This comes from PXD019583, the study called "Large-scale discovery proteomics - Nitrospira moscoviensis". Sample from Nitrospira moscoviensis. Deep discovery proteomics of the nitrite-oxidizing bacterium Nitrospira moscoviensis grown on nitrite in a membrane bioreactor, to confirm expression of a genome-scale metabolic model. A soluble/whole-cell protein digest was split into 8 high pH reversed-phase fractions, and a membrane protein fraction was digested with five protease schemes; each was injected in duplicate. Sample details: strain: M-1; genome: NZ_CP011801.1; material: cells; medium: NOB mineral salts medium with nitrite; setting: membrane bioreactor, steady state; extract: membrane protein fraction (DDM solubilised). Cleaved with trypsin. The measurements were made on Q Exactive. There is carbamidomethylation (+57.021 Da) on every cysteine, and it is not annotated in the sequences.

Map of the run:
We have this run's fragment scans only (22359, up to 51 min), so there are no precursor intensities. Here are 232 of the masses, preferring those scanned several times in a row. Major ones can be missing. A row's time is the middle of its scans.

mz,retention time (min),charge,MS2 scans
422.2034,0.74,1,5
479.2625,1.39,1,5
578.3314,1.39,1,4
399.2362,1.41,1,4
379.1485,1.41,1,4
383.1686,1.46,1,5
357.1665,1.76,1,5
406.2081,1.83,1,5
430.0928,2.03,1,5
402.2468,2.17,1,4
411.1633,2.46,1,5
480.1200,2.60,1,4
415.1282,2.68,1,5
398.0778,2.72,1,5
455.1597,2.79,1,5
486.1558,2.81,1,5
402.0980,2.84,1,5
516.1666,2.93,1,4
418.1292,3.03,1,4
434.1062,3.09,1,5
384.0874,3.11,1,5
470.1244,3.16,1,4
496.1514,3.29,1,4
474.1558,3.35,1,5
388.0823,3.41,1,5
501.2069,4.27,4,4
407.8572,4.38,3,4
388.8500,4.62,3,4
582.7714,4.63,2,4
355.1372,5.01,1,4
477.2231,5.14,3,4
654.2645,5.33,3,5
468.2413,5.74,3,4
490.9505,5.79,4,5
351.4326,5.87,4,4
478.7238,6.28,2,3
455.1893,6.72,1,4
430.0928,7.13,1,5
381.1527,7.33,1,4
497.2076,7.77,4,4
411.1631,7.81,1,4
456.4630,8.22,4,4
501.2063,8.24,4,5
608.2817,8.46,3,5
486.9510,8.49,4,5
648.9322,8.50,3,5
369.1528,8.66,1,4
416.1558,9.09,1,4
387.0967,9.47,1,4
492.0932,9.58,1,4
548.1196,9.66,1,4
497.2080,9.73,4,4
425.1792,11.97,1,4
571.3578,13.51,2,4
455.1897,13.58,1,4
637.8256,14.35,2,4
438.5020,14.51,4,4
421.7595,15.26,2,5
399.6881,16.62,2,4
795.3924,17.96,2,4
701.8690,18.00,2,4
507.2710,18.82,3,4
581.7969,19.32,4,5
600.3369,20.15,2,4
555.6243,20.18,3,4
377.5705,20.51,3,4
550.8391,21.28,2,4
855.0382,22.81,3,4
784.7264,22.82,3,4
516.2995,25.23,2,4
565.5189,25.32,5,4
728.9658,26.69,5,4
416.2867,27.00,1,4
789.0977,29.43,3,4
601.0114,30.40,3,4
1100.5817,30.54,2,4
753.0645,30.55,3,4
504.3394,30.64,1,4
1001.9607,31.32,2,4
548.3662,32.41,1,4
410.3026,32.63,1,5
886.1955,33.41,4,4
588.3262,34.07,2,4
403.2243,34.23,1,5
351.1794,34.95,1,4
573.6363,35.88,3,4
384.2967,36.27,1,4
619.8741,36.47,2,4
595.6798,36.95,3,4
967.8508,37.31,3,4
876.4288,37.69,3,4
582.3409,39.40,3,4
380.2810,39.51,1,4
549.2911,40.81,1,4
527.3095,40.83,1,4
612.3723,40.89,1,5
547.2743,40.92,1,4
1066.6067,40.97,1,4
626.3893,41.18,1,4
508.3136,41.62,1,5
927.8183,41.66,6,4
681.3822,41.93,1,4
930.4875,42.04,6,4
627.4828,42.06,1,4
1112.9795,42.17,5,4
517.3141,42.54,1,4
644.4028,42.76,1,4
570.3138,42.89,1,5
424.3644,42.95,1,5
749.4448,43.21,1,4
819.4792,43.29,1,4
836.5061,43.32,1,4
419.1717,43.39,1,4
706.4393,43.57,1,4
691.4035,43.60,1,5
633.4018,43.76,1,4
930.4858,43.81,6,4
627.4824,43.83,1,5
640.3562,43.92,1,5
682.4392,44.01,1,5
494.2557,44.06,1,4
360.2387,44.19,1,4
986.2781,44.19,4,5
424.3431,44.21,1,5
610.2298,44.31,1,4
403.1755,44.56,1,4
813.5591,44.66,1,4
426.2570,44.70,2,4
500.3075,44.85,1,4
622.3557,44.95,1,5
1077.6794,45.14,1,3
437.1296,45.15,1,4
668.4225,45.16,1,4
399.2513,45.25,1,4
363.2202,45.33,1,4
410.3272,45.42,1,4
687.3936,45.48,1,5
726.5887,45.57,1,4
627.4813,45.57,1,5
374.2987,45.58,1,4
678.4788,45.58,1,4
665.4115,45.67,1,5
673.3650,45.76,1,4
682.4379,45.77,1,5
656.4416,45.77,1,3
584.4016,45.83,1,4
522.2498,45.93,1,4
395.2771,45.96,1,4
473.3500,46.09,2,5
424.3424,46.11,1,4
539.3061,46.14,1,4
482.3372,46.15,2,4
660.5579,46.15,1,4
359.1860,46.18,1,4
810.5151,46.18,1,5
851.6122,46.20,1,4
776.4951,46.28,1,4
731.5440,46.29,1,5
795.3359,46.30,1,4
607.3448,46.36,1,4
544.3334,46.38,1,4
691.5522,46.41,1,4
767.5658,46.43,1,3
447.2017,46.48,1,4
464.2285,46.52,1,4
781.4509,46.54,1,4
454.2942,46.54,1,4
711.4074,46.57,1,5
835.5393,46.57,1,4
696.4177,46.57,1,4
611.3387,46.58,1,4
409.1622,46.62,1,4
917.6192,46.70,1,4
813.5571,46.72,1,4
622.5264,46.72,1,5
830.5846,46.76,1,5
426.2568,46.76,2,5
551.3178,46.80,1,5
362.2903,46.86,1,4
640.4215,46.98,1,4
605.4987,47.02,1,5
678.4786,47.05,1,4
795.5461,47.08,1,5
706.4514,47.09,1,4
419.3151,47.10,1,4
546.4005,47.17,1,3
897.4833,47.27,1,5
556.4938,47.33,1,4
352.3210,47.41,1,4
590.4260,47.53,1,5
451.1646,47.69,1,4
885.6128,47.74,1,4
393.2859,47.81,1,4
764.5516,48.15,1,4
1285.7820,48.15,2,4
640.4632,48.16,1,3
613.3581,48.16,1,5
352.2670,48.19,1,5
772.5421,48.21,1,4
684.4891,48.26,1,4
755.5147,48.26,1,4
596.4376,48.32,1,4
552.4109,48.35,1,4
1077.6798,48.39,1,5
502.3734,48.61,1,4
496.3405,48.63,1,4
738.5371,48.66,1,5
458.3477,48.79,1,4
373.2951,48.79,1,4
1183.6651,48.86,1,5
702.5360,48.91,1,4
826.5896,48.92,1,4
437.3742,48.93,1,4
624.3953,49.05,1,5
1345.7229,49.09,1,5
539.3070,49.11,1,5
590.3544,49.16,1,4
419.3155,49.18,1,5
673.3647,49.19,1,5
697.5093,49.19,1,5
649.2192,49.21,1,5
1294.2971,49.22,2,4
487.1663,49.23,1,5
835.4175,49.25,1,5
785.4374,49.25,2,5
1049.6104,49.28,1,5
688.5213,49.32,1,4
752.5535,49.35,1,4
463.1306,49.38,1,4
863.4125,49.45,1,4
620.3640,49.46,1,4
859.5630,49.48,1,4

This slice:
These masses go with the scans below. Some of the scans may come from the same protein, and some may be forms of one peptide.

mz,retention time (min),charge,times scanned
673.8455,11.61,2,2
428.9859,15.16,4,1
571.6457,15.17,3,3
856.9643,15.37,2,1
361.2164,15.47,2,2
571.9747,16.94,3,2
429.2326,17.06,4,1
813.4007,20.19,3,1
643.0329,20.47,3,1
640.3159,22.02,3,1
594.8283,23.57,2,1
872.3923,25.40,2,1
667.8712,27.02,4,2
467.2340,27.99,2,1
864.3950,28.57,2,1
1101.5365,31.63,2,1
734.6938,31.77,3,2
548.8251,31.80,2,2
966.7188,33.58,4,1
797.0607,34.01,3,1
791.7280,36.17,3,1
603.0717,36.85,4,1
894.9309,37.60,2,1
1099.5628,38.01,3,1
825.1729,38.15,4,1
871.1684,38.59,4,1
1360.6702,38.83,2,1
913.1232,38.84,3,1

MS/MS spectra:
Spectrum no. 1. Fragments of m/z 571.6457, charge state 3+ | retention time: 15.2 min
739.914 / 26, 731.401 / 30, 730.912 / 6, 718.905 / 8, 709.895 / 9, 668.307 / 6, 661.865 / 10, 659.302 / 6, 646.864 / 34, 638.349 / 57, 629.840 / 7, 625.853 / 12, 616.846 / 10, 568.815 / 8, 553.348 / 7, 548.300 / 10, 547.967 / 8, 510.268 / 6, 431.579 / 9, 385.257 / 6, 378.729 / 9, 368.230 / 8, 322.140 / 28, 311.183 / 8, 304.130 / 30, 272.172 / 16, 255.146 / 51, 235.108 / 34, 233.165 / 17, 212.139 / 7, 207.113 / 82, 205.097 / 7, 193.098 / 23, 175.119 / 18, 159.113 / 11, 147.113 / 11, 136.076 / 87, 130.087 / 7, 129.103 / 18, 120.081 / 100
ID: AYSVPGRPENTRLPR
Estimated confidence: 99%
Close rivals: none in contention
Labelled peaks:
ion	m/z
immonium Y	136.076
y1	175.119
a2	207.113
b2	235.108
y2-NH3	255.146
y2	272.172
b3-H2O	304.130
int PGR	311.183
b3	322.140
y3-NH3	368.230
y6 2+	378.729
y3	385.257
y14 3+	547.967
y14 3+ isotope	548.300
y11-NH3 2+	638.349
y11 2+	646.864
y13-H2O 2+	730.912
y13-NH3 2+	731.401
y13 2+	739.914

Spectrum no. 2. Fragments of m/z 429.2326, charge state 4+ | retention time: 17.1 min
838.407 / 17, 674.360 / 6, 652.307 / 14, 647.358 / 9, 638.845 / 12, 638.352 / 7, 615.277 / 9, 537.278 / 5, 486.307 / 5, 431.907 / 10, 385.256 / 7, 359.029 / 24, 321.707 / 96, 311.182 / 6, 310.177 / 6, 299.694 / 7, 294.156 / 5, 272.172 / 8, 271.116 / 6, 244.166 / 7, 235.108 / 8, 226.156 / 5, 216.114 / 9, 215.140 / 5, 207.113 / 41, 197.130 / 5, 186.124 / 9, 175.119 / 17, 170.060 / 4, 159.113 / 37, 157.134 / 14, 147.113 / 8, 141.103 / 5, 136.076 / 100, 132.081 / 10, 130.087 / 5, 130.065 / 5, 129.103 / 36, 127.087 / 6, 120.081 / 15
Compared with scan 1, the neutral mass is about 0.99 Da heavier. Shared peaks include scan 1's b2, y1, y2 and y3. Moved by the same mass, divided by the ion's charge: scan 1's y11 2+ to 647.358.
ID: AYSVPGRPEN[Deamidated]TRLPR
Estimated confidence: 80%
Close rivals: none in contention
Labelled peaks:
ion	m/z
immonium Y	136.076
y1	175.119
int VP	197.130
a2	207.113
b2	235.108
y2	272.172
int PGR	311.182
y5 2+	321.707
y3	385.256
y11 3+	431.907
int PGRPE	537.278
y11-H2O 2+	638.352
y11-NH3 2+	638.845
y11 2+	647.358
int PGRPEN[Deamidated]	652.307

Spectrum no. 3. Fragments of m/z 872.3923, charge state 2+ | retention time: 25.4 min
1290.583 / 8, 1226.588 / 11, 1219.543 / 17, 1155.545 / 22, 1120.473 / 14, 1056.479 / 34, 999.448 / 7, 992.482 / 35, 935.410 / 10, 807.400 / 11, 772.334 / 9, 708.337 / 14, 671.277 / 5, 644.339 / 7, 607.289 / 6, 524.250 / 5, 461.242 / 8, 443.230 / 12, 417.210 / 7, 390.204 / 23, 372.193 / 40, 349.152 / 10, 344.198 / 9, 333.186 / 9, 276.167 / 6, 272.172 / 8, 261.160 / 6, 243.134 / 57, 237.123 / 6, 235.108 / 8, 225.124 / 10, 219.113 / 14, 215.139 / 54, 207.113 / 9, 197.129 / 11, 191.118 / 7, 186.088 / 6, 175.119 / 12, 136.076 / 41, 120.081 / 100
ID: ELFAYGQYTM[Oxidation]TM[Oxidation]TR
Estimated confidence: 99%
Close rivals: none in contention
Labelled peaks:
ion	m/z
immonium F	120.081
immonium Y	136.076
y1	175.119
int GQ	186.088
int FA-CO	191.118
int AY-CO	207.113
a2	215.139
int FA	219.113
b2-H2O	225.124
int AY	235.108
b2	243.134
int LF	261.160
y2	276.167
int YGQ	349.152
b3-H2O	372.193
b3	390.204
b4-H2O	443.230
b4	461.242
y4	524.250
y5-CH4SO	607.289
y5	671.277
y6-CH4SO	708.337
y6	772.334
y7	935.410
b9-NH3	1056.479
y9	1120.473
y10-CH4SO	1219.543
y11-CH4SO	1290.583

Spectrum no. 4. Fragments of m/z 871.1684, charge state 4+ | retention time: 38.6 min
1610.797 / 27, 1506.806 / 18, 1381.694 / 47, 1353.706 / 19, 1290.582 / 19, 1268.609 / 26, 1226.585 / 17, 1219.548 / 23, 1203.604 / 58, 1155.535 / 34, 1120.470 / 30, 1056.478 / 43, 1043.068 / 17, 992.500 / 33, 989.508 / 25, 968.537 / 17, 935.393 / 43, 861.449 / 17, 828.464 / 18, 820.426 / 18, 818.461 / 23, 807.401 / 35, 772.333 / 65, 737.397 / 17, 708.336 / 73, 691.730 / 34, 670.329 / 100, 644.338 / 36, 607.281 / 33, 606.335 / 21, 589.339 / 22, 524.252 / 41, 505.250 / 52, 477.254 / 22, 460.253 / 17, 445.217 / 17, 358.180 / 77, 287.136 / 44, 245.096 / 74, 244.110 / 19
Against scan 3, the neutral mass is about 1737.87 Da heavier. The peaks in common include scan 3's y4, y6, y7 and y9.
ID: TQGWETSFRYQIIKELFAYGQYTM[Oxidation]TM[Oxidation]TR
Estimated confidence: 60%
Close rivals: none in contention
Labelled peaks:
ion	m/z
b3	287.136
y4-CH4SO	460.253
y4	524.252
y6-CH4SO	708.336
y6	772.333
b14-NH3 2+	861.449
y7	935.393
y9-CH4SO	1056.478
y9	1120.470
y10-CH4SO	1219.548
y11-CH4SO	1290.582
y22-NH3 2+	1381.694
b13	1610.797

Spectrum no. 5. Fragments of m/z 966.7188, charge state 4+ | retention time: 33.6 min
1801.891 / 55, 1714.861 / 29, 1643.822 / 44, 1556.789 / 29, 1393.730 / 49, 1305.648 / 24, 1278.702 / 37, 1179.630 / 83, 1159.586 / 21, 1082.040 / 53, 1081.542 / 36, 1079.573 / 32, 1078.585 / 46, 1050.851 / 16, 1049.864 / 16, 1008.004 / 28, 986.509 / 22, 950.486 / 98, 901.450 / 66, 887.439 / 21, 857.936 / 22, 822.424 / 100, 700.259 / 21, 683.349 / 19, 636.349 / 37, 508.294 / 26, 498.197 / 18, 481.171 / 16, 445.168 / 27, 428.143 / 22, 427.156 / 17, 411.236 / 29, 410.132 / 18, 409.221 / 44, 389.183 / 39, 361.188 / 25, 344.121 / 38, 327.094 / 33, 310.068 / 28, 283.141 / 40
ID: NNDTANSPGQKQGSFGVFNVSASYDVTKQWQVYAR
Estimated confidence: 99%
Close rivals: none in contention
Labelled peaks:
ion	m/z
int PGQ	283.141
b3-NH3	327.094
b3	344.121
int VFN	361.188
y3	409.221
int PGQK	411.236
b4-H2O	427.156
b4-NH3	428.143
b4	445.168
b5-H2O	498.197
y4	508.294
y5	636.349
b7-NH3	700.259
y6	822.424
y14 2+	857.936
y15 2+	901.450
y7	950.486
y17 2+	1008.004
y28 3+	1049.864
y8	1078.585
y18 2+	1081.542
y18 2+ isotope	1082.040
y20 2+	1159.586
y9	1179.630
y10	1278.702
y11	1393.730
y12	1556.789
y13	1643.822
y14	1714.861
y15	1801.891

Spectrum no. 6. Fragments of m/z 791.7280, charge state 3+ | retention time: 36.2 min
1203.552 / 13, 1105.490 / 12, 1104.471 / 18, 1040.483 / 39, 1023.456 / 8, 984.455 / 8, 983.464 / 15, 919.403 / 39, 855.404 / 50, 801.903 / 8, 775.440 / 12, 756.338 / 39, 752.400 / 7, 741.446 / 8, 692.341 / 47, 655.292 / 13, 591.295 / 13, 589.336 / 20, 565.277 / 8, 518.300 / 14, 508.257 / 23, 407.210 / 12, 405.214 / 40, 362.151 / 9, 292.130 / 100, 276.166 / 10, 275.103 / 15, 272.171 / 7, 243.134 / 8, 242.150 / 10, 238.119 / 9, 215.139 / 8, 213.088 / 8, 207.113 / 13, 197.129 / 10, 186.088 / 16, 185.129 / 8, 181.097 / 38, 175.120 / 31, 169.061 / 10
ID: YQIIKELFAYGQYTM[Oxidation]TMTR
Estimated confidence: 99%
Close rivals: none in contention
Labelled peaks:
ion	m/z
y1	175.120
int GQ	186.088
int EL-CO	215.139
int QI	242.150
int EL	243.134
b2-NH3	275.103
y2	276.166
b2	292.130
b3	405.214
y3	407.210
y4	508.257
b4	518.300
y5-CH4SO	591.295
y5	655.292
y6-CH4SO	692.341
y6	756.338
b6	775.440
y7-CH4SO	855.404
y7	919.403
y8-CH4SO	983.464
y9-CH4SO	1040.483
y9	1104.471
y10-CH4SO	1203.552

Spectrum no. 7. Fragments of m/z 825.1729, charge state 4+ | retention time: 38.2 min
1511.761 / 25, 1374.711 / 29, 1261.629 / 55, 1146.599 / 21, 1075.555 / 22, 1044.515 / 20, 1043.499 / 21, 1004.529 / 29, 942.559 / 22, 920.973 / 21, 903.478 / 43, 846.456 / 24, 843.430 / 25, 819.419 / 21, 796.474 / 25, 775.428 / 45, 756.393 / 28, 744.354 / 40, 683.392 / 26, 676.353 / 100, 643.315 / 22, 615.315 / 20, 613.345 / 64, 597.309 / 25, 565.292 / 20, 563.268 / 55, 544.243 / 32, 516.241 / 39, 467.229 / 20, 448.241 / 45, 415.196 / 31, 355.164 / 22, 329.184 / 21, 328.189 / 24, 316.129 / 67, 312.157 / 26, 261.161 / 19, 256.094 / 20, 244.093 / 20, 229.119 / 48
ID: TVWEVEVLGTDGAVTEVHIDAATGAVIDTEAK with an M+1 precursor
Estimated confidence: 99%
Close rivals: none in contention
Labelled peaks:
ion	m/z
int EV	229.119
int DGA	244.093
int WE	316.129
int VEV	328.189
y3-H2O	329.184
int VWE	415.196
y4	448.241
int TEVH	467.229
b4	516.241
int WEVE	544.243
y5	563.268
y12-NH3 2+	565.292
b5-H2O	597.309
b5	615.315
y6	676.353
b6	744.354
y15 2+	756.393
y7	775.428
b7	843.430
y8	846.456
y9	903.478
y18 2+	920.973
y10	1004.529
y11	1075.555
y12	1146.599
y13	1261.629
y14	1374.711
y15	1511.761

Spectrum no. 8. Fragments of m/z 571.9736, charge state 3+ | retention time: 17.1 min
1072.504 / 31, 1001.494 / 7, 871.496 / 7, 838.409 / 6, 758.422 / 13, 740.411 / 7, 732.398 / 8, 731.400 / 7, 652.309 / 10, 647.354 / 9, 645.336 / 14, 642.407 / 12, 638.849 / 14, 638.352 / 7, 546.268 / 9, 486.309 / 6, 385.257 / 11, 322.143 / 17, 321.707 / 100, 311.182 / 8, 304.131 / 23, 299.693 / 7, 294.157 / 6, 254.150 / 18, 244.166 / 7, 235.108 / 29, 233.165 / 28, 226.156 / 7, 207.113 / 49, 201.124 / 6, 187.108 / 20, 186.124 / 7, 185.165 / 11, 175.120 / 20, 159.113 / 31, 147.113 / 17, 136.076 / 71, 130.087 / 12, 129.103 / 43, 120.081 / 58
Relative to scan 1, the neutral mass is about 0.98 Da heavier. Shared peaks include that scan's b2, b3, y1 and y3. Moved by the same mass, divided by the ion's charge: scan 1's y11 2+ to 647.354, y13 2+ to 740.411.
ID: AYSVPGRPEN[Deamidated]TRLPR
Estimated confidence: 80%
Close rivals: none in contention
Labelled peaks:
ion	m/z
immonium Y	136.076
int SV-CO	159.113
y1	175.120
int SV	187.108
a2	207.113
b2	235.108
int VPG	254.150
b3-H2O	304.131
int PGR	311.182
y5 2+	321.707
b3	322.143
y3	385.257
y11-H2O 2+	638.352
y11-NH3 2+	638.849
y5	642.407
y11 2+	647.354
int PGRPEN[Deamidated]	652.309
y13-H2O 2+	731.400
y13 2+	740.411
b10	1072.504

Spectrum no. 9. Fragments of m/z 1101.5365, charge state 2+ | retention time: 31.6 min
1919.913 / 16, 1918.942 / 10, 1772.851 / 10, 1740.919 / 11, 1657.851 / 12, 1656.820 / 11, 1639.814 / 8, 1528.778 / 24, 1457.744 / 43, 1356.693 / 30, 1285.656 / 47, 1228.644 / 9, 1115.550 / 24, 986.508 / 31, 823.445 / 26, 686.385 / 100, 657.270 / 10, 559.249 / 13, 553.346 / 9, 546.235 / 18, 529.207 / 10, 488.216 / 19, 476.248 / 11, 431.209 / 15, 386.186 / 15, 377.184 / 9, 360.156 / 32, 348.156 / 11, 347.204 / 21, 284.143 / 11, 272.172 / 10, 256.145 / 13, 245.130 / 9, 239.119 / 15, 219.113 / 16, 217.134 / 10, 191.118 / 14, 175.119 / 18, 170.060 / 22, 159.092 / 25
ID: WPFDQATAGLEYHPIETAR
Estimated confidence: 99%
Close rivals: none in contention
Labelled peaks:
ion	m/z
immonium W	159.092
y1	175.119
int PF-CO	217.134
int PF	245.130
a2	256.145
b2	284.143
y3	347.204
int PFD	360.156
b3	431.209
y4	476.248
int PFDQ	488.216
b4	546.235
int PFDQA	559.249
b5-NH3	657.270
y6	686.385
y7	823.445
y8	986.508
y9	1115.550
y10	1228.644
y11	1285.656
y12	1356.693
y13	1457.744
y14	1528.778
y15-NH3	1639.814
y17	1918.942

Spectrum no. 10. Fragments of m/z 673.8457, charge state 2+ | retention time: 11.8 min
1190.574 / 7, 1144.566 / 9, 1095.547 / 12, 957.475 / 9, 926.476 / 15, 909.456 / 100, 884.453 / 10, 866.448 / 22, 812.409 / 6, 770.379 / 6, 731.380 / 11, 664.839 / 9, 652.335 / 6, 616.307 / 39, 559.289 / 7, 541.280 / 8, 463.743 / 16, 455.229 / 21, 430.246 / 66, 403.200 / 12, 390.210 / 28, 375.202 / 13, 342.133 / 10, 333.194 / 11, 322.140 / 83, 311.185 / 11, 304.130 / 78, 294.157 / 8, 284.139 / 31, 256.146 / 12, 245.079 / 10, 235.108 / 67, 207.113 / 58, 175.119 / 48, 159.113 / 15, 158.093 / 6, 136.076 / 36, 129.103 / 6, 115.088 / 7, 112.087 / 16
Relative to scan 1, the neutral mass is about 366.24 Da lighter. Shared peaks include scan 1's b2, b3 and y1. Moved by the same mass, divided by the ion's charge: that scan's y11 2+ to 463.743 (y8 2+ here).
ID: AYSVPGRPENTR
Estimated confidence: 99%
Close rivals: none in contention
Labelled peaks:
ion	m/z
immonium R-NH3	112.087
immonium Y	136.076
y1-NH3	158.093
y1	175.119
a2	207.113
b2	235.108
b3-H2O	304.130
int PGR	311.185
b3	322.140
y3	390.210
b4-H2O	403.200
y8-NH3 2+	455.229
y8 2+	463.743
y5	616.307
precursor-H2O 2+	664.839
b7	731.380
y7-NH3	812.409
y8-NH3	909.456
y8	926.476
b9	957.475
y10-NH3	1095.547

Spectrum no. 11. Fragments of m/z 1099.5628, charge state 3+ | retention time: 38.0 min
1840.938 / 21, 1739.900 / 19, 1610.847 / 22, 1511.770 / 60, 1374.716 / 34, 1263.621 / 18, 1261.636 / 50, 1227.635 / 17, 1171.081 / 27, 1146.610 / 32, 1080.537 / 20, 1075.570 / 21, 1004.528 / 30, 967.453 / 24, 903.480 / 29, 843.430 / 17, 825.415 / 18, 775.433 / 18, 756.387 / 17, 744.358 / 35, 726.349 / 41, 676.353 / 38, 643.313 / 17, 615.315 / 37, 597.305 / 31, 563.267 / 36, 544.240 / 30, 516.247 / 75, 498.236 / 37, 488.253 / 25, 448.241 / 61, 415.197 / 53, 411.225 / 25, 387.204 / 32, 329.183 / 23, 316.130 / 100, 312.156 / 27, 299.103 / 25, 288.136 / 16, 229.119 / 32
ID: TVWEVEVLGTDGAVTEVHIDAATGAVIDTEAK
Estimated confidence: 99%
Close rivals: none in contention
Labelled peaks:
ion	m/z
int EV	229.119
int WE-CO	288.136
int WE	316.130
y3-H2O	329.183
b3	387.204
int VWE	415.197
y4	448.241
a4	488.253
b4-H2O	498.236
b4	516.247
int WEVE	544.240
y5	563.267
b5-H2O	597.305
b5	615.315
y6	676.353
b6-H2O	726.349
b6	744.358
y15 2+	756.387
y7	775.433
b7-H2O	825.415
b7	843.430
y9	903.480
y10	1004.528
y11	1075.570
y12	1146.610
y24 2+	1171.081
y25 2+	1227.635
y13	1261.636
y14	1374.716
y15	1511.770
y16	1610.847
y17	1739.900
y18	1840.938

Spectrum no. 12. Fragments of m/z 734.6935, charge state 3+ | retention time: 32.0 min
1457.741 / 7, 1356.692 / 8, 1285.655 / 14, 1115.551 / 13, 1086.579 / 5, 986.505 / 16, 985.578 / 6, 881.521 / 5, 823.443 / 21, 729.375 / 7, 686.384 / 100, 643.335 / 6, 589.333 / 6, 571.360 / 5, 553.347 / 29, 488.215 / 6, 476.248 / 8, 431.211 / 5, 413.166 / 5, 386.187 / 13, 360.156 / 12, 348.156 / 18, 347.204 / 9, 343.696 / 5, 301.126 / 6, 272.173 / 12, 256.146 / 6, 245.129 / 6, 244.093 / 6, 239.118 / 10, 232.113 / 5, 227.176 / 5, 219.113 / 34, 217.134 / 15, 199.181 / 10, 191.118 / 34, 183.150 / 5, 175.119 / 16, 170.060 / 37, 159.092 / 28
Same neutral mass as scan 9, in a different charge state and at about the same time. The peaks in common include that scan's y4, y6, y7, y8, y9, y11, y12 and y13.
ID: WPFDQATAGLEYHPIETAR
Estimated confidence: 99%
Close rivals: none in contention
Labelled peaks:
ion	m/z
immonium W	159.092
y1	175.119
int PF-CO	217.134
int DQ	244.093
int PF	245.129
a2	256.146
y6 2+	343.696
y3	347.204
int PFD	360.156
b3	431.211
y4	476.248
int PFDQ	488.215
y5	589.333
y11 2+	643.335
y6	686.384
y13 2+	729.375
y7	823.443
y8	986.505
y9	1115.551
y11	1285.655
y12	1356.692
y13	1457.741

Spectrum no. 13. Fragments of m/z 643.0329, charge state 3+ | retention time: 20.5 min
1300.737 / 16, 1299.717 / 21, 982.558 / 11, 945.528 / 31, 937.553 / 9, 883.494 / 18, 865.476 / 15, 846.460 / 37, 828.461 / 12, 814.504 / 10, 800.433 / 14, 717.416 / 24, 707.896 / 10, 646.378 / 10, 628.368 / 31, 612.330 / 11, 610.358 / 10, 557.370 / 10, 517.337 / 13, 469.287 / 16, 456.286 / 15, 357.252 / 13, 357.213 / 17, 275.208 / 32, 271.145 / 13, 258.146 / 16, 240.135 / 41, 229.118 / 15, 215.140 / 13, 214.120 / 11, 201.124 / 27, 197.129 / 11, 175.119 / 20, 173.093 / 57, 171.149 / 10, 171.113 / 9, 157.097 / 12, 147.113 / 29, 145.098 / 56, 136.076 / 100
ID: TAVEKVPGTVVEAELEKK
Estimated confidence: 99%
Close rivals: none in contention
Labelled peaks:
ion	m/z
a2	145.098
y1	147.113
int AV	171.113
b2	173.093
int VP	197.129
int TV	201.124
int VE	229.118
int EK-H2O	240.135
int EK	258.146
y2	275.208
int VEK	357.213
int VEKV	456.286
y4	517.337
b6-H2O	610.358
b6	628.368
y5	646.378
y6	717.416
y15 2+	828.461
y7	846.460
b9-H2O	865.476
b9	883.494
y8	945.528
b10	982.558
y12	1299.717

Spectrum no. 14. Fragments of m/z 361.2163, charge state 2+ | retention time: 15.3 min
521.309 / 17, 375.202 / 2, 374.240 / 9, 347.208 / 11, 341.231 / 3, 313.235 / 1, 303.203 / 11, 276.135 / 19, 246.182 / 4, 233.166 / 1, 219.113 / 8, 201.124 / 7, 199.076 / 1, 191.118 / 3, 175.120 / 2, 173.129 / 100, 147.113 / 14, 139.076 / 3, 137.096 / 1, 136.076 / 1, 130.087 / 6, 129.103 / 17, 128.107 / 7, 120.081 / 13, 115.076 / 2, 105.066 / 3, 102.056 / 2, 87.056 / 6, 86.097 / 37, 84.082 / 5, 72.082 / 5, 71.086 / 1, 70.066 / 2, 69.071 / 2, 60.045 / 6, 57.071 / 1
ID: SIFAGVK
Estimated confidence: 99%
Close rivals: none in contention
Labelled peaks:
ion	m/z
a1	60.045
immonium V	72.082
immonium K-NH3	84.082
immonium L/I	86.097
immonium F	120.081
y1-H2O	129.103
y1-NH3	130.087
y1	147.113
a2	173.129
int FA-CO	191.118
b2	201.124
int FA	219.113
y2	246.182
int FAG	276.135
y3	303.203
y4	374.240
int FAGV	375.202
y5	521.309

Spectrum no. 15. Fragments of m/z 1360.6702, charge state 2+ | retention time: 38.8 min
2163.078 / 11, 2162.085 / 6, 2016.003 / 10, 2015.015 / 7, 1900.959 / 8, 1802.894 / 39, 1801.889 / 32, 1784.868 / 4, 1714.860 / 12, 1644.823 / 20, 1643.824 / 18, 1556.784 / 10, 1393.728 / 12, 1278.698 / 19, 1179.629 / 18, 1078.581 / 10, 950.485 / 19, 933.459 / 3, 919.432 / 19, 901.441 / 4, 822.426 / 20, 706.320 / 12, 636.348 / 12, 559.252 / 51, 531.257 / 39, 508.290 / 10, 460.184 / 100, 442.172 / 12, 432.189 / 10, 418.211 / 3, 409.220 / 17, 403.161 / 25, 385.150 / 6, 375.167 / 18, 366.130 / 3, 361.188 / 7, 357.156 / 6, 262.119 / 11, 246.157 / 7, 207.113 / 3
Relative to scan 5, the neutral mass is about 1143.52 Da lighter. Shared peaks include that scan's y9, y10, y11, y12, y13, y14, y15 and y15 2+.
ID: [Gln->pyro-Glu]-QGSFGVFNVSASYDVTKQWQVYAR
Estimated confidence: 90%
Close rivals: none in contention
Labelled peaks:
ion	m/z
y2	246.157
int FN	262.119
int VFN	361.188
int SYD	366.130
a4	375.167
b4-H2O	385.150
b4	403.161
y3	409.220
int GVFN	418.211
a5	432.189
b5-H2O	442.172
b5	460.184
y4	508.290
a6	531.257
b6	559.252
y5	636.348
b7	706.320
y6	822.426
y15 2+	901.441
b9	919.432
y7-NH3	933.459
y7	950.485
y8	1078.581
y9	1179.629
y10	1278.698
y11	1393.728
y12	1556.784
y13	1643.824
y13 isotope	1644.823
y14	1714.860
y15-NH3	1784.868
y15	1801.889
y15 isotope	1802.894
y16	1900.959
y17	2015.015
y17 isotope	2016.003
y18	2162.085
y18 isotope	2163.078

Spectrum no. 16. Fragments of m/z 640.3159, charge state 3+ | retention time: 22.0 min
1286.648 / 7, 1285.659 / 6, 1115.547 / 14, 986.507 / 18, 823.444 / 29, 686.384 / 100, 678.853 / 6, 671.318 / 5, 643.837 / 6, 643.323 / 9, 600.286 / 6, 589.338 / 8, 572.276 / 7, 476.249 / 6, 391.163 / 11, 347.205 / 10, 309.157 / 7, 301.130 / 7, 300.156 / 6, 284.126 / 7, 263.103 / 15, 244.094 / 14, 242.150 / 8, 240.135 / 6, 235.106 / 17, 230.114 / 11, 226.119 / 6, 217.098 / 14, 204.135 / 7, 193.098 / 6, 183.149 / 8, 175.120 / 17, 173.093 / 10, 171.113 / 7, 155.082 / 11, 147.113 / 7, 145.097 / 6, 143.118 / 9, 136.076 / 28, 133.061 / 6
Relative to scan 9, this peptide measures about 283.13 Da lighter. Recurring here: scan 9's y1, y3, y4, y6, y7, y8, y9 and y11. Moved by the same mass: that scan's b4 to 263.103 (b2 here).
ID: FDQATAGLEYHPIETAR
Estimated confidence: 99%
Close rivals: none in contention
Labelled peaks:
ion	m/z
immonium Y	136.076
int GL-CO	143.118
int AT-CO	145.097
int AT-H2O	155.082
int GL	171.113
int AT	173.093
y1	175.120
y4-NH3 2+	230.114
a2	235.106
int AGL	242.150
int DQ	244.094
b2	263.103
int GLE	300.156
int YH	301.130
y3	347.205
b3	391.163
y4	476.249
y5	589.338
y12 2+	678.853
y6	686.384
y7	823.444
y8	986.507
y9	1115.547
y11	1285.659

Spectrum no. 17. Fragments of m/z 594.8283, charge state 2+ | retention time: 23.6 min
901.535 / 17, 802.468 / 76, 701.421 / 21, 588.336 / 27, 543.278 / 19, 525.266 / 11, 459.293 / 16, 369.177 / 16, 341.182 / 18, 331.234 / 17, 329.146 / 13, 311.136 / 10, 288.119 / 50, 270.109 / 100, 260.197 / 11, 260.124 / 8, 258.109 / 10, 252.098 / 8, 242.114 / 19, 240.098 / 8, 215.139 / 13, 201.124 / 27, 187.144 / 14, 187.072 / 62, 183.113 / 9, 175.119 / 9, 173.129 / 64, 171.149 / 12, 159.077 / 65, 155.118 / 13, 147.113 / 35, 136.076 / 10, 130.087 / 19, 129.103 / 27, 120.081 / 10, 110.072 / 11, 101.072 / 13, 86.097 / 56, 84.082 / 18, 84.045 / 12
ID: DATVTIEQAIK
Estimated confidence: 99%
Close rivals: none in contention
Labelled peaks:
ion	m/z
immonium E-H2O	84.045
immonium K-NH3	84.082
immonium L/I	86.097
immonium Q	101.072
y1-H2O	129.103
y1-NH3	130.087
y1	147.113
a2	159.077
int TV-CO	173.129
int TV-H2O	183.113
b2	187.072
int TI-CO	187.144
int TV	201.124
int TI	215.139
int EQ-H2O	240.098
int EQ	258.109
a3	260.124
y2	260.197
b3-H2O	270.109
b3	288.119
int EQA-H2O	311.136
int EQA	329.146
y3	331.234
b4-H2O	369.177
y4	459.293
y5	588.336
y6	701.421
y7	802.468
y8	901.535

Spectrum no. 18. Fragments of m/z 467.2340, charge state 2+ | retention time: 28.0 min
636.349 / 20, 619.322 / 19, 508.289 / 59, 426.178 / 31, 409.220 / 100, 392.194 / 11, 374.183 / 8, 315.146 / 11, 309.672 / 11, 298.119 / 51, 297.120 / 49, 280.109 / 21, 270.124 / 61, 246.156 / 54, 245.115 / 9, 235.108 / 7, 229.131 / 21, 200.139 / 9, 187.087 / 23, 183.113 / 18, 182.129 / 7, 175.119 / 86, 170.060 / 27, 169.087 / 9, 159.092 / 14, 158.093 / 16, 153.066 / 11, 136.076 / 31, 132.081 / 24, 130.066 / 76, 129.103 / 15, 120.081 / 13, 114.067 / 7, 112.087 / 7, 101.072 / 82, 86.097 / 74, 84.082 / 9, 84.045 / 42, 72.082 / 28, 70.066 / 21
Compared with scan 15, this peptide measures about 1786.87 Da lighter. The peaks in common include scan 15's y2, y3, y4 and y5.
ID: [Gln->pyro-Glu]-QWQVYAR
Estimated confidence: 99%
Close rivals: none in contention
Labelled peaks:
ion	m/z
immonium V	72.082
a1	84.045
immonium Q	101.072
immonium R-NH3	112.087
immonium Y	136.076
y1-NH3	158.093
immonium W	159.092
y1	175.119
y2-NH3	229.131
int YA	235.108
y2	246.156
a2	270.124
b2-H2O	280.109
b2	298.119
int WQ	315.146
y3-NH3	392.194
y3	409.220
b3	426.178
y4	508.289
y5-NH3	619.322
y5	636.349

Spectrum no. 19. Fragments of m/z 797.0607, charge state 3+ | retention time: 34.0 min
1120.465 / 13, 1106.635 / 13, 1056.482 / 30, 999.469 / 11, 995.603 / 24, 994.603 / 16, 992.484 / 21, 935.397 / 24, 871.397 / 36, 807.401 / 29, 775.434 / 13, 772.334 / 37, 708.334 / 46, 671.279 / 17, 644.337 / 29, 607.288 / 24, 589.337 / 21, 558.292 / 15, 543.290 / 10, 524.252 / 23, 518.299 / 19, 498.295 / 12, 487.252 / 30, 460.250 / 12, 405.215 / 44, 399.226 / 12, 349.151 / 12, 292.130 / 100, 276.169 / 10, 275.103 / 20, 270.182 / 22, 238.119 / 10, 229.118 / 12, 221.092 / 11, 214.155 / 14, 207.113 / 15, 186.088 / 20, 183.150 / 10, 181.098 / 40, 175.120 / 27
Compared with scan 6, the neutral mass is about 16.00 Da heavier. Shared peaks include scan 6's b2, b3, b4, b6, y1 and y2. Moved by the same mass: scan 6's y4 to 524.252, y5 to 671.279, y6 to 772.334, y7 to 935.397.
ID: YQIIKELFAYGQYTM[Oxidation]TM[Oxidation]TR
Estimated confidence: 99%
Close rivals: none in contention
Labelled peaks:
ion	m/z
y1	175.120
b2-NH3	275.103
y2	276.169
b2	292.130
int YGQ	349.151
b3	405.215
y4-CH4SO	460.250
b4	518.299
y4	524.252
y5-CH4SO	607.288
y5	671.279
y6-CH4SO	708.334
y6	772.334
b6	775.434
y7-CH4SO	871.397
y7	935.397
y9-CH4SO	1056.482
b9	1106.635

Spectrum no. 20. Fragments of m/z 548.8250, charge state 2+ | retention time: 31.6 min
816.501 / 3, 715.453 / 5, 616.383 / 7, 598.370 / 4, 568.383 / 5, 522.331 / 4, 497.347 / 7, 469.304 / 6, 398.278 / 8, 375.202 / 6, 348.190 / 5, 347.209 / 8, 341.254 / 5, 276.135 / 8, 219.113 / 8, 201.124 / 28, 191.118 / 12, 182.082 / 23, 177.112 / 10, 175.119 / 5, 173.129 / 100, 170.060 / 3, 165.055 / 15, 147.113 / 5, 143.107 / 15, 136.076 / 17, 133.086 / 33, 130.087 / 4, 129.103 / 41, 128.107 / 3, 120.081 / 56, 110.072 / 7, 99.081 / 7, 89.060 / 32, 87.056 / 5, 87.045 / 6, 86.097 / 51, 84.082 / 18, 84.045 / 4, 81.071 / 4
ID: SIFAGVKLVY
Estimated confidence: 99%
Close rivals: none in contention
Labelled peaks:
ion	m/z
immonium K-NH3	84.082
immonium L/I	86.097
immonium F	120.081
immonium Y	136.076
a2	173.129
y1	182.082
int FA-CO	191.118
b2	201.124
int FA	219.113
int FAG	276.135
int VKL	341.254
b3	348.190
int FAGV	375.202
int GVKL	398.278
y4	522.331
b8	816.501

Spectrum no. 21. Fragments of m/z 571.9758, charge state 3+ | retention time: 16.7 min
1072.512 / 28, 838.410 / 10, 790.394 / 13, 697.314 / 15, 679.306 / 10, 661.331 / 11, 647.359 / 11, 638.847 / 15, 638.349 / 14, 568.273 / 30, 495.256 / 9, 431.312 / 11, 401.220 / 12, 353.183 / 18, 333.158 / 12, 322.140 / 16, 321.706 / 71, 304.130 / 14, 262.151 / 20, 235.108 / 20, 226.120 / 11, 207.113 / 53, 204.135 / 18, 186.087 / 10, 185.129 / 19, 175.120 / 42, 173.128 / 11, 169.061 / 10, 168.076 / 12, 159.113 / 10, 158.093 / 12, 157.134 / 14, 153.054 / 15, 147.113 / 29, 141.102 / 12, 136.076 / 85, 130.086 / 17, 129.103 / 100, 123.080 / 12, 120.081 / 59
Relative to scan 1, the neutral mass is about 0.99 Da heavier. Shared peaks include scan 1's b2, b3 and y1. Shifted by that mass, divided by the ion's charge: scan 1's y11 2+ to 647.359.
ID: AYSVPGRPEN[Deamidated]TRLPR
Estimated confidence: 65%
Close rivals: none in contention
Labelled peaks:
ion	m/z
immonium Y	136.076
y1-NH3	158.093
y1	175.120
a2	207.113
b2	235.108
b3-H2O	304.130
y5 2+	321.706
b3	322.140
y11-H2O 2+	638.349
y11-NH3 2+	638.847
y11 2+	647.359
b10	1072.512

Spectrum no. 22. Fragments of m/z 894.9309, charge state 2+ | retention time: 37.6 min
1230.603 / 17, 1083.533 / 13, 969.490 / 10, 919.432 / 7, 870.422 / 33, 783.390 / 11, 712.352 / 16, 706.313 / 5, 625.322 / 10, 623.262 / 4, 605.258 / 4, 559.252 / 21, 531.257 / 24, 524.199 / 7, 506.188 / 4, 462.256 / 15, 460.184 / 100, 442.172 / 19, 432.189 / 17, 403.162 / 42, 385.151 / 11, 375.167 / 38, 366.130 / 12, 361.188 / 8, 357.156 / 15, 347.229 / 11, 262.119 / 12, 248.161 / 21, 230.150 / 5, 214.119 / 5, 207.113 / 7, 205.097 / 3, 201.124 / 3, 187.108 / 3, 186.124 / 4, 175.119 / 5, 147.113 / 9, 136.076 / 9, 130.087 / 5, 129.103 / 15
Against scan 15, this peptide measures about 931.48 Da lighter. The peaks in common include scan 15's b4, b5, b6, b7 and b9. Moved by the same mass: that scan's y10 to 347.229 (y3 here), y11 to 462.256 (y4 here), y13 to 712.352 (y6 here), y14 to 783.390 (y7 here), y15 to 870.422 (y8 here).
ID: [Gln->pyro-Glu]-QGSFGVFNVSASYDVTK
Estimated confidence: 99%
Close rivals: none in contention
Labelled peaks:
ion	m/z
y1-H2O	129.103
y1-NH3	130.087
immonium Y	136.076
y1	147.113
int NV-CO	186.124
int VS	187.108
int VT	201.124
int FG	205.097
int NV	214.119
y2-H2O	230.150
y2	248.161
int FN	262.119
y3	347.229
int VFN	361.188
int SYD	366.130
a4	375.167
b4-H2O	385.151
b4	403.162
a5	432.189
b5-H2O	442.172
b5	460.184
y4	462.256
a6	531.257
b6	559.252
y5	625.322
b7	706.313
y6	712.352
y7	783.390
y8	870.422
b9	919.432
y9	969.490
y10	1083.533
y11	1230.603

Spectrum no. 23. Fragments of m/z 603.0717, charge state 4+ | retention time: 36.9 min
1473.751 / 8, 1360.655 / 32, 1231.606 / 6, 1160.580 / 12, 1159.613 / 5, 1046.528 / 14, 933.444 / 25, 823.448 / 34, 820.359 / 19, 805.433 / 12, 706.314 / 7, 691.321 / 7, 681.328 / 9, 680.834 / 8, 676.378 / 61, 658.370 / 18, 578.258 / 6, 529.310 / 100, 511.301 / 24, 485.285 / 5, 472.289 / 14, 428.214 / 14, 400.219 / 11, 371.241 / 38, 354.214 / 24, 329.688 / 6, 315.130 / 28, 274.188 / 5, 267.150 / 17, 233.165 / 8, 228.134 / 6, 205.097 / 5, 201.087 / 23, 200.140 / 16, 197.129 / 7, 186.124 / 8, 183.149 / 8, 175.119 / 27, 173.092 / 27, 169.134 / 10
ID: AENLLNQRYEEILFFGTPVR
Estimated confidence: 99%
Close rivals: none in contention
Labelled peaks:
ion	m/z
int PV-CO	169.134
a2	173.092
y1	175.119
y3 2+	186.124
int PV	197.129
b2	201.087
int FG	205.097
y4-NH3 2+	228.134
y2	274.188
b3	315.130
y6-H2O 2+	329.688
y3-NH3	354.214
y3	371.241
a4	400.219
b4	428.214
y4	472.289
y5-H2O	511.301
y5	529.310
int RYEE	578.258
y6-H2O	658.370
y6	676.378
b11 2+	680.834
y7-H2O	805.433
y7	823.448
b10	1231.606
b11	1360.655

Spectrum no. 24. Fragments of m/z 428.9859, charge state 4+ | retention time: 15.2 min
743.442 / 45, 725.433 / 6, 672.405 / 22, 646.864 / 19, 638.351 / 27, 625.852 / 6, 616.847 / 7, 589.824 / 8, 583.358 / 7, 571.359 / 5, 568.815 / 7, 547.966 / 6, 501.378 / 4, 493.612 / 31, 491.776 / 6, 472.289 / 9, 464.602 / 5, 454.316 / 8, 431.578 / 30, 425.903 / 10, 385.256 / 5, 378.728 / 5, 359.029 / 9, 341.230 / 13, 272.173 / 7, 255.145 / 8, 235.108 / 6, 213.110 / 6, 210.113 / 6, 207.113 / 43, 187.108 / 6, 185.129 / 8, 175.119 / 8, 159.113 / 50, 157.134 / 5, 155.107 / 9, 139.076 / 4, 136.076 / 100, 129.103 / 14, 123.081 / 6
The same neutral mass as scan 1, in a different charge state and at about the same time. The peaks in common include that scan's b2, y1, y2, y3, y6 2+, y11 2+ and y14 3+.
ID: AYSVPGRPENTRLPR
Estimated confidence: 99%
Close rivals: none in contention
Labelled peaks:
ion	m/z
immonium Y	136.076
int SV-CO	159.113
y1	175.119
int SV	187.108
a2	207.113
b2	235.108
y2-NH3	255.145
y2	272.173
y6 2+	378.728
y3	385.256
y11 3+	431.578
y12 3+	464.602
y8 2+	491.776
y13 3+	493.612
y14 3+	547.966
y10-NH3 2+	589.824
y11-NH3 2+	638.351
y11 2+	646.864

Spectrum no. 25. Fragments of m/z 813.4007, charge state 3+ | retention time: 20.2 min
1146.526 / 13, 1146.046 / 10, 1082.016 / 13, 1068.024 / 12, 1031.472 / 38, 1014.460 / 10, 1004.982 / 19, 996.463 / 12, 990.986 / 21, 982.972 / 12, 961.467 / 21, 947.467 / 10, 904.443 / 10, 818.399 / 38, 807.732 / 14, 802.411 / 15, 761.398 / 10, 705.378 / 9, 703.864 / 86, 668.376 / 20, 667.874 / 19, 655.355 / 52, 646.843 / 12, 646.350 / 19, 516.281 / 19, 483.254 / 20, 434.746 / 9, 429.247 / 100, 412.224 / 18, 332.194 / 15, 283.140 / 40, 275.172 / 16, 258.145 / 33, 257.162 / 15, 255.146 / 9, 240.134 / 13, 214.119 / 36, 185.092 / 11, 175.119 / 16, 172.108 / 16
ID: VNLDYRFVGARN[Deamidated]NDTANSPGQK with an M+1 precursor
Estimated confidence: 85%
Close rivals: none in contention
Labelled peaks:
ion	m/z
int SP	185.092
b2	214.119
y2-H2O	257.162
y2-NH3	258.145
y2	275.172
int PGQ	283.140
y3	332.194
y4-NH3	412.224
y4	429.247
y5	516.281
b11 2+	646.350
b12 2+	703.864
b6	761.398
y8	802.411
b14 2+	818.399
b16 2+	904.443
b17 2+	961.467
b18-NH3 2+	996.463
b18 2+	1004.982
y10-NH3	1014.460
y10	1031.472
b20 2+	1082.016
b21 2+	1146.046

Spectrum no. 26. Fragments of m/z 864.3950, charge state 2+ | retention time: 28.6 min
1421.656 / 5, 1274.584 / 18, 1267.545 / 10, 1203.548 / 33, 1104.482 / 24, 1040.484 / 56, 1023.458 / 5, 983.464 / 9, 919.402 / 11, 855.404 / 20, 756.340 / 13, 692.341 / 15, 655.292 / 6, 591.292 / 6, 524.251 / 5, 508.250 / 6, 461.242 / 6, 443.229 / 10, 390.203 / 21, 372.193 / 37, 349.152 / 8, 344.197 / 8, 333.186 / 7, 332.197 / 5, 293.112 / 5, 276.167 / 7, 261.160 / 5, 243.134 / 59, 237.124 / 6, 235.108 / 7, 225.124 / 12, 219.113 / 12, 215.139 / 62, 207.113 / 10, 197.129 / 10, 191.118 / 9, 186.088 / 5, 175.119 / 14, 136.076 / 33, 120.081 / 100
Against scan 3, this peptide measures about 15.99 Da lighter. Recurring here: that scan's b2, b3, b4, y1, y2 and y4. Moved by the same mass: that scan's y5 to 655.292, y6 to 756.340, y7 to 919.402, y9 to 1104.482.
ID: ELFAYGQYTMTM[Oxidation]TR
Estimated confidence: 65%
Close rivals: ELFAYGQYTM[Oxidation]TMTR, probability 30%
The site of the modification is ambiguous.
Labelled peaks under the best match:
ion	m/z
immonium F	120.081
immonium Y	136.076
y1	175.119
int GQ	186.088
int FA-CO	191.118
int AY-CO	207.113
a2	215.139
int FA	219.113
b2-H2O	225.124
int AY	235.108
b2	243.134
int LF	261.160
y2	276.167
int LFA	332.197
int YGQ	349.152
b3-H2O	372.193
b3	390.203
b4-H2O	443.229
b4	461.242
y4	524.251
y5-CH4SO	591.292
y5	655.292
y6-CH4SO	692.341
y6	756.340
y7-CH4SO	855.404
y7	919.402
y8-CH4SO	983.464
y9-CH4SO	1040.484
y9	1104.482
y10-CH4SO	1203.548
y10	1267.545
y11-CH4SO	1274.584
y12-CH4SO	1421.656

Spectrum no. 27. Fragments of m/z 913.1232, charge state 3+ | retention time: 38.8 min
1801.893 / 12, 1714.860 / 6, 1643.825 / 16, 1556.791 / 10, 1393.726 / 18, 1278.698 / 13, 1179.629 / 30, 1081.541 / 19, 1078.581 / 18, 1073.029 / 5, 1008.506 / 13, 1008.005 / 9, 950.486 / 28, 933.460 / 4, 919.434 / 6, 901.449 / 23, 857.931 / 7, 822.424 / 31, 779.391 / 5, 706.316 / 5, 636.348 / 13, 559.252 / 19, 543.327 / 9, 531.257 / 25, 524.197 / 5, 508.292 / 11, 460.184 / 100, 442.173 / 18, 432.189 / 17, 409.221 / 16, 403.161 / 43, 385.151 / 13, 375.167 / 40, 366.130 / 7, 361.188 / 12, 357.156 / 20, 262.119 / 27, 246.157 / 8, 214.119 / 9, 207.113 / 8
Against scan 15, the neutral mass is about 17.02 Da heavier. The peaks in common include scan 15's y9, y10, y11, y12, y13, y14, y15 and y15 2+.
ID: QGSFGVFNVSASYDVTKQWQVYAR
Estimated confidence: 99%
Close rivals: none in contention
Labelled peaks:
ion	m/z
int NV	214.119
y2	246.157
int FN	262.119
int VFN	361.188
int SYD	366.130
b4-NH3	403.161
y3	409.221
b5-NH3	460.184
y4	508.292
b6-NH3	559.252
y5	636.348
b7-NH3	706.316
y6	822.424
y14 2+	857.931
y15 2+	901.449
b9-NH3	919.434
y7-NH3	933.460
y7	950.486
y17 2+	1008.005
y17 2+ isotope	1008.506
y18-NH3 2+	1073.029
y8	1078.581
y18 2+	1081.541
y9	1179.629
y10	1278.698
y11	1393.726
y12	1556.791
y13	1643.825
y14	1714.860
y15	1801.893

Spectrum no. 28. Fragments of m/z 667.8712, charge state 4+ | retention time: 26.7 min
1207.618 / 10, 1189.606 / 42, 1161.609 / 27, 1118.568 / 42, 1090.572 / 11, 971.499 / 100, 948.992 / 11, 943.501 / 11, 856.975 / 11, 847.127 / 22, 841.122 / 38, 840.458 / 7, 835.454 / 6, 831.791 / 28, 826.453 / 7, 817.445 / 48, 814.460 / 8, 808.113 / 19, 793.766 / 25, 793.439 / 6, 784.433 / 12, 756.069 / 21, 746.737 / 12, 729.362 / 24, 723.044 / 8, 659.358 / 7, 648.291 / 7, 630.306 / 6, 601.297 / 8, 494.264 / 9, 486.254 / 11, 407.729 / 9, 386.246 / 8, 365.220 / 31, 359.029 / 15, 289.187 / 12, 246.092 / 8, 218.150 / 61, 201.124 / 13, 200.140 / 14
ID: no reliable match

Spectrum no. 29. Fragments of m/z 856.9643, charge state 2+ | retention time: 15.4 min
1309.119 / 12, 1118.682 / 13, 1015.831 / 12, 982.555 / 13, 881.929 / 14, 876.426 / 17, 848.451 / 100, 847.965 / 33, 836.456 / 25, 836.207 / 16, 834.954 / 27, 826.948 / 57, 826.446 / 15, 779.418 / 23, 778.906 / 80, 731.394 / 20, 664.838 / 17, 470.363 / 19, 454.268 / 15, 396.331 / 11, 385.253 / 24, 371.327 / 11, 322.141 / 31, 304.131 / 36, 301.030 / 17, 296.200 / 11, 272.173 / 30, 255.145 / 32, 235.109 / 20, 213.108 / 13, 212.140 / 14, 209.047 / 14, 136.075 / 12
Same neutral mass as scan 24, at another charge and at about the same time. Recurring here: that scan's b2, y2 and y3.
ID: AYSVPGRPENTRLPR
Estimated confidence: 90%
Close rivals: none in contention
Labelled peaks:
ion	m/z
immonium Y	136.075
b2	235.109
y2-NH3	255.145
y2	272.173
b3-H2O	304.131
b3	322.141
y3	385.253
b12 2+	664.838
b7	731.394
precursor-H2O 2+	847.965
precursor-NH3 2+	848.451
y8	982.555

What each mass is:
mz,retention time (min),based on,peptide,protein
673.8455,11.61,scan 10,AYSVPGRPENTR,Putative Vitamin B12 transporter BtuB (A0A0K2GBC1)
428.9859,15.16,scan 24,AYSVPGRPENTRLPR,Putative Vitamin B12 transporter BtuB (A0A0K2GBC1)
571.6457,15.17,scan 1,AYSVPGRPENTRLPR,Putative Vitamin B12 transporter BtuB (A0A0K2GBC1)
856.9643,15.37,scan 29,AYSVPGRPENTRLPR,Putative Vitamin B12 transporter BtuB (A0A0K2GBC1)
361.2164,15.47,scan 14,SIFAGVK,Putative Vitamin B12 transporter BtuB (A0A0K2GBC1)
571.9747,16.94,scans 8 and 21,AYSVPGRPEN[Deamidated]TRLPR (uncertain),"Putative Vitamin B12 transporter BtuB (A0A0K2GBC1), if the peptide is right"
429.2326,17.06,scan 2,AYSVPGRPEN[Deamidated]TRLPR (uncertain),"Putative Vitamin B12 transporter BtuB (A0A0K2GBC1), if the peptide is right"
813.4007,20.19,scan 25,VNLDYRFVGARN[Deamidated]NDTANSPGQK with an M+1 precursor,Putative Vitamin B12 transporter BtuB (A0A0K2GBC1)
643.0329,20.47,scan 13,TAVEKVPGTVVEAELEKK,PepSY domain-containing protein (A0A0K2GGR9)
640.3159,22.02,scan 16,FDQATAGLEYHPIETAR,Putative Vitamin B12 transporter BtuB (A0A0K2GBC1)
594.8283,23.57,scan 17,DATVTIEQAIK,PepSY domain-containing protein (A0A0K2GGR9)
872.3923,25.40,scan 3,ELFAYGQYTM[Oxidation]TM[Oxidation]TR,Putative Vitamin B12 transporter BtuB (A0A0K2GBC1)
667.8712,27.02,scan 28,unknown,-
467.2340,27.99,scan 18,[Gln->pyro-Glu]-QWQVYAR,Putative Vitamin B12 transporter BtuB (A0A0K2GBC1)
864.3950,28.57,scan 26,ELFAYGQYTMTM[Oxidation]TR (site uncertain),Putative Vitamin B12 transporter BtuB (A0A0K2GBC1)
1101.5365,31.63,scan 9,WPFDQATAGLEYHPIETAR,Putative Vitamin B12 transporter BtuB (A0A0K2GBC1)
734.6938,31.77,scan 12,WPFDQATAGLEYHPIETAR,Putative Vitamin B12 transporter BtuB (A0A0K2GBC1)
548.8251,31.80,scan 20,SIFAGVKLVY,Putative Vitamin B12 transporter BtuB (A0A0K2GBC1)
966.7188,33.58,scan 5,NNDTANSPGQKQGSFGVFNVSASYDVTKQWQVYAR,Putative Vitamin B12 transporter BtuB (A0A0K2GBC1)
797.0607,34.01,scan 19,YQIIKELFAYGQYTM[Oxidation]TM[Oxidation]TR,Putative Vitamin B12 transporter BtuB (A0A0K2GBC1)
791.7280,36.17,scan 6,YQIIKELFAYGQYTM[Oxidation]TMTR,Putative Vitamin B12 transporter BtuB (A0A0K2GBC1)
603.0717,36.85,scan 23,AENLLNQRYEEILFFGTPVR,Putative Vitamin B12 transporter BtuB (A0A0K2GBC1)
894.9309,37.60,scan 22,[Gln->pyro-Glu]-QGSFGVFNVSASYDVTK,Putative Vitamin B12 transporter BtuB (A0A0K2GBC1)
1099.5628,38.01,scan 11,TVWEVEVLGTDGAVTEVHIDAATGAVIDTEAK,PepSY domain-containing protein (A0A0K2GGR9)
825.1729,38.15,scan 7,TVWEVEVLGTDGAVTEVHIDAATGAVIDTEAK with an M+1 precursor,PepSY domain-containing protein (A0A0K2GGR9)
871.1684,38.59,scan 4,TQGWETSFRYQIIKELFAYGQYTM[Oxidation]TM[Oxidation]TR (uncertain),"Putative Vitamin B12 transporter BtuB (A0A0K2GBC1), if the peptide is right"
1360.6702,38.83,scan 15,[Gln->pyro-Glu]-QGSFGVFNVSASYDVTKQWQVYAR,Putative Vitamin B12 transporter BtuB (A0A0K2GBC1)
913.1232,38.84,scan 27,QGSFGVFNVSASYDVTKQWQVYAR,Putative Vitamin B12 transporter BtuB (A0A0K2GBC1)

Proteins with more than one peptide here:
- Scans 1, 3, 5, 6, 9, 10, 12, 14, 15, 16, 18, 19, 20, 22, 23, 24, 25, 26, 27 and 29: 14 peptides of Putative Vitamin B12 transporter BtuB (NITMOv2_1830, A0A0K2GBC1). These scans cover residues 546-674 of its 674 residues. Scans 2, 4, 8 and 21 may belong here too.
- Scans 7, 11, 13 and 17: 3 peptides of PepSY domain-containing protein (NITMOv2_3764, A0A0K2GGR9). These scans cover residues 40-68 and 72-103 of its 117 residues.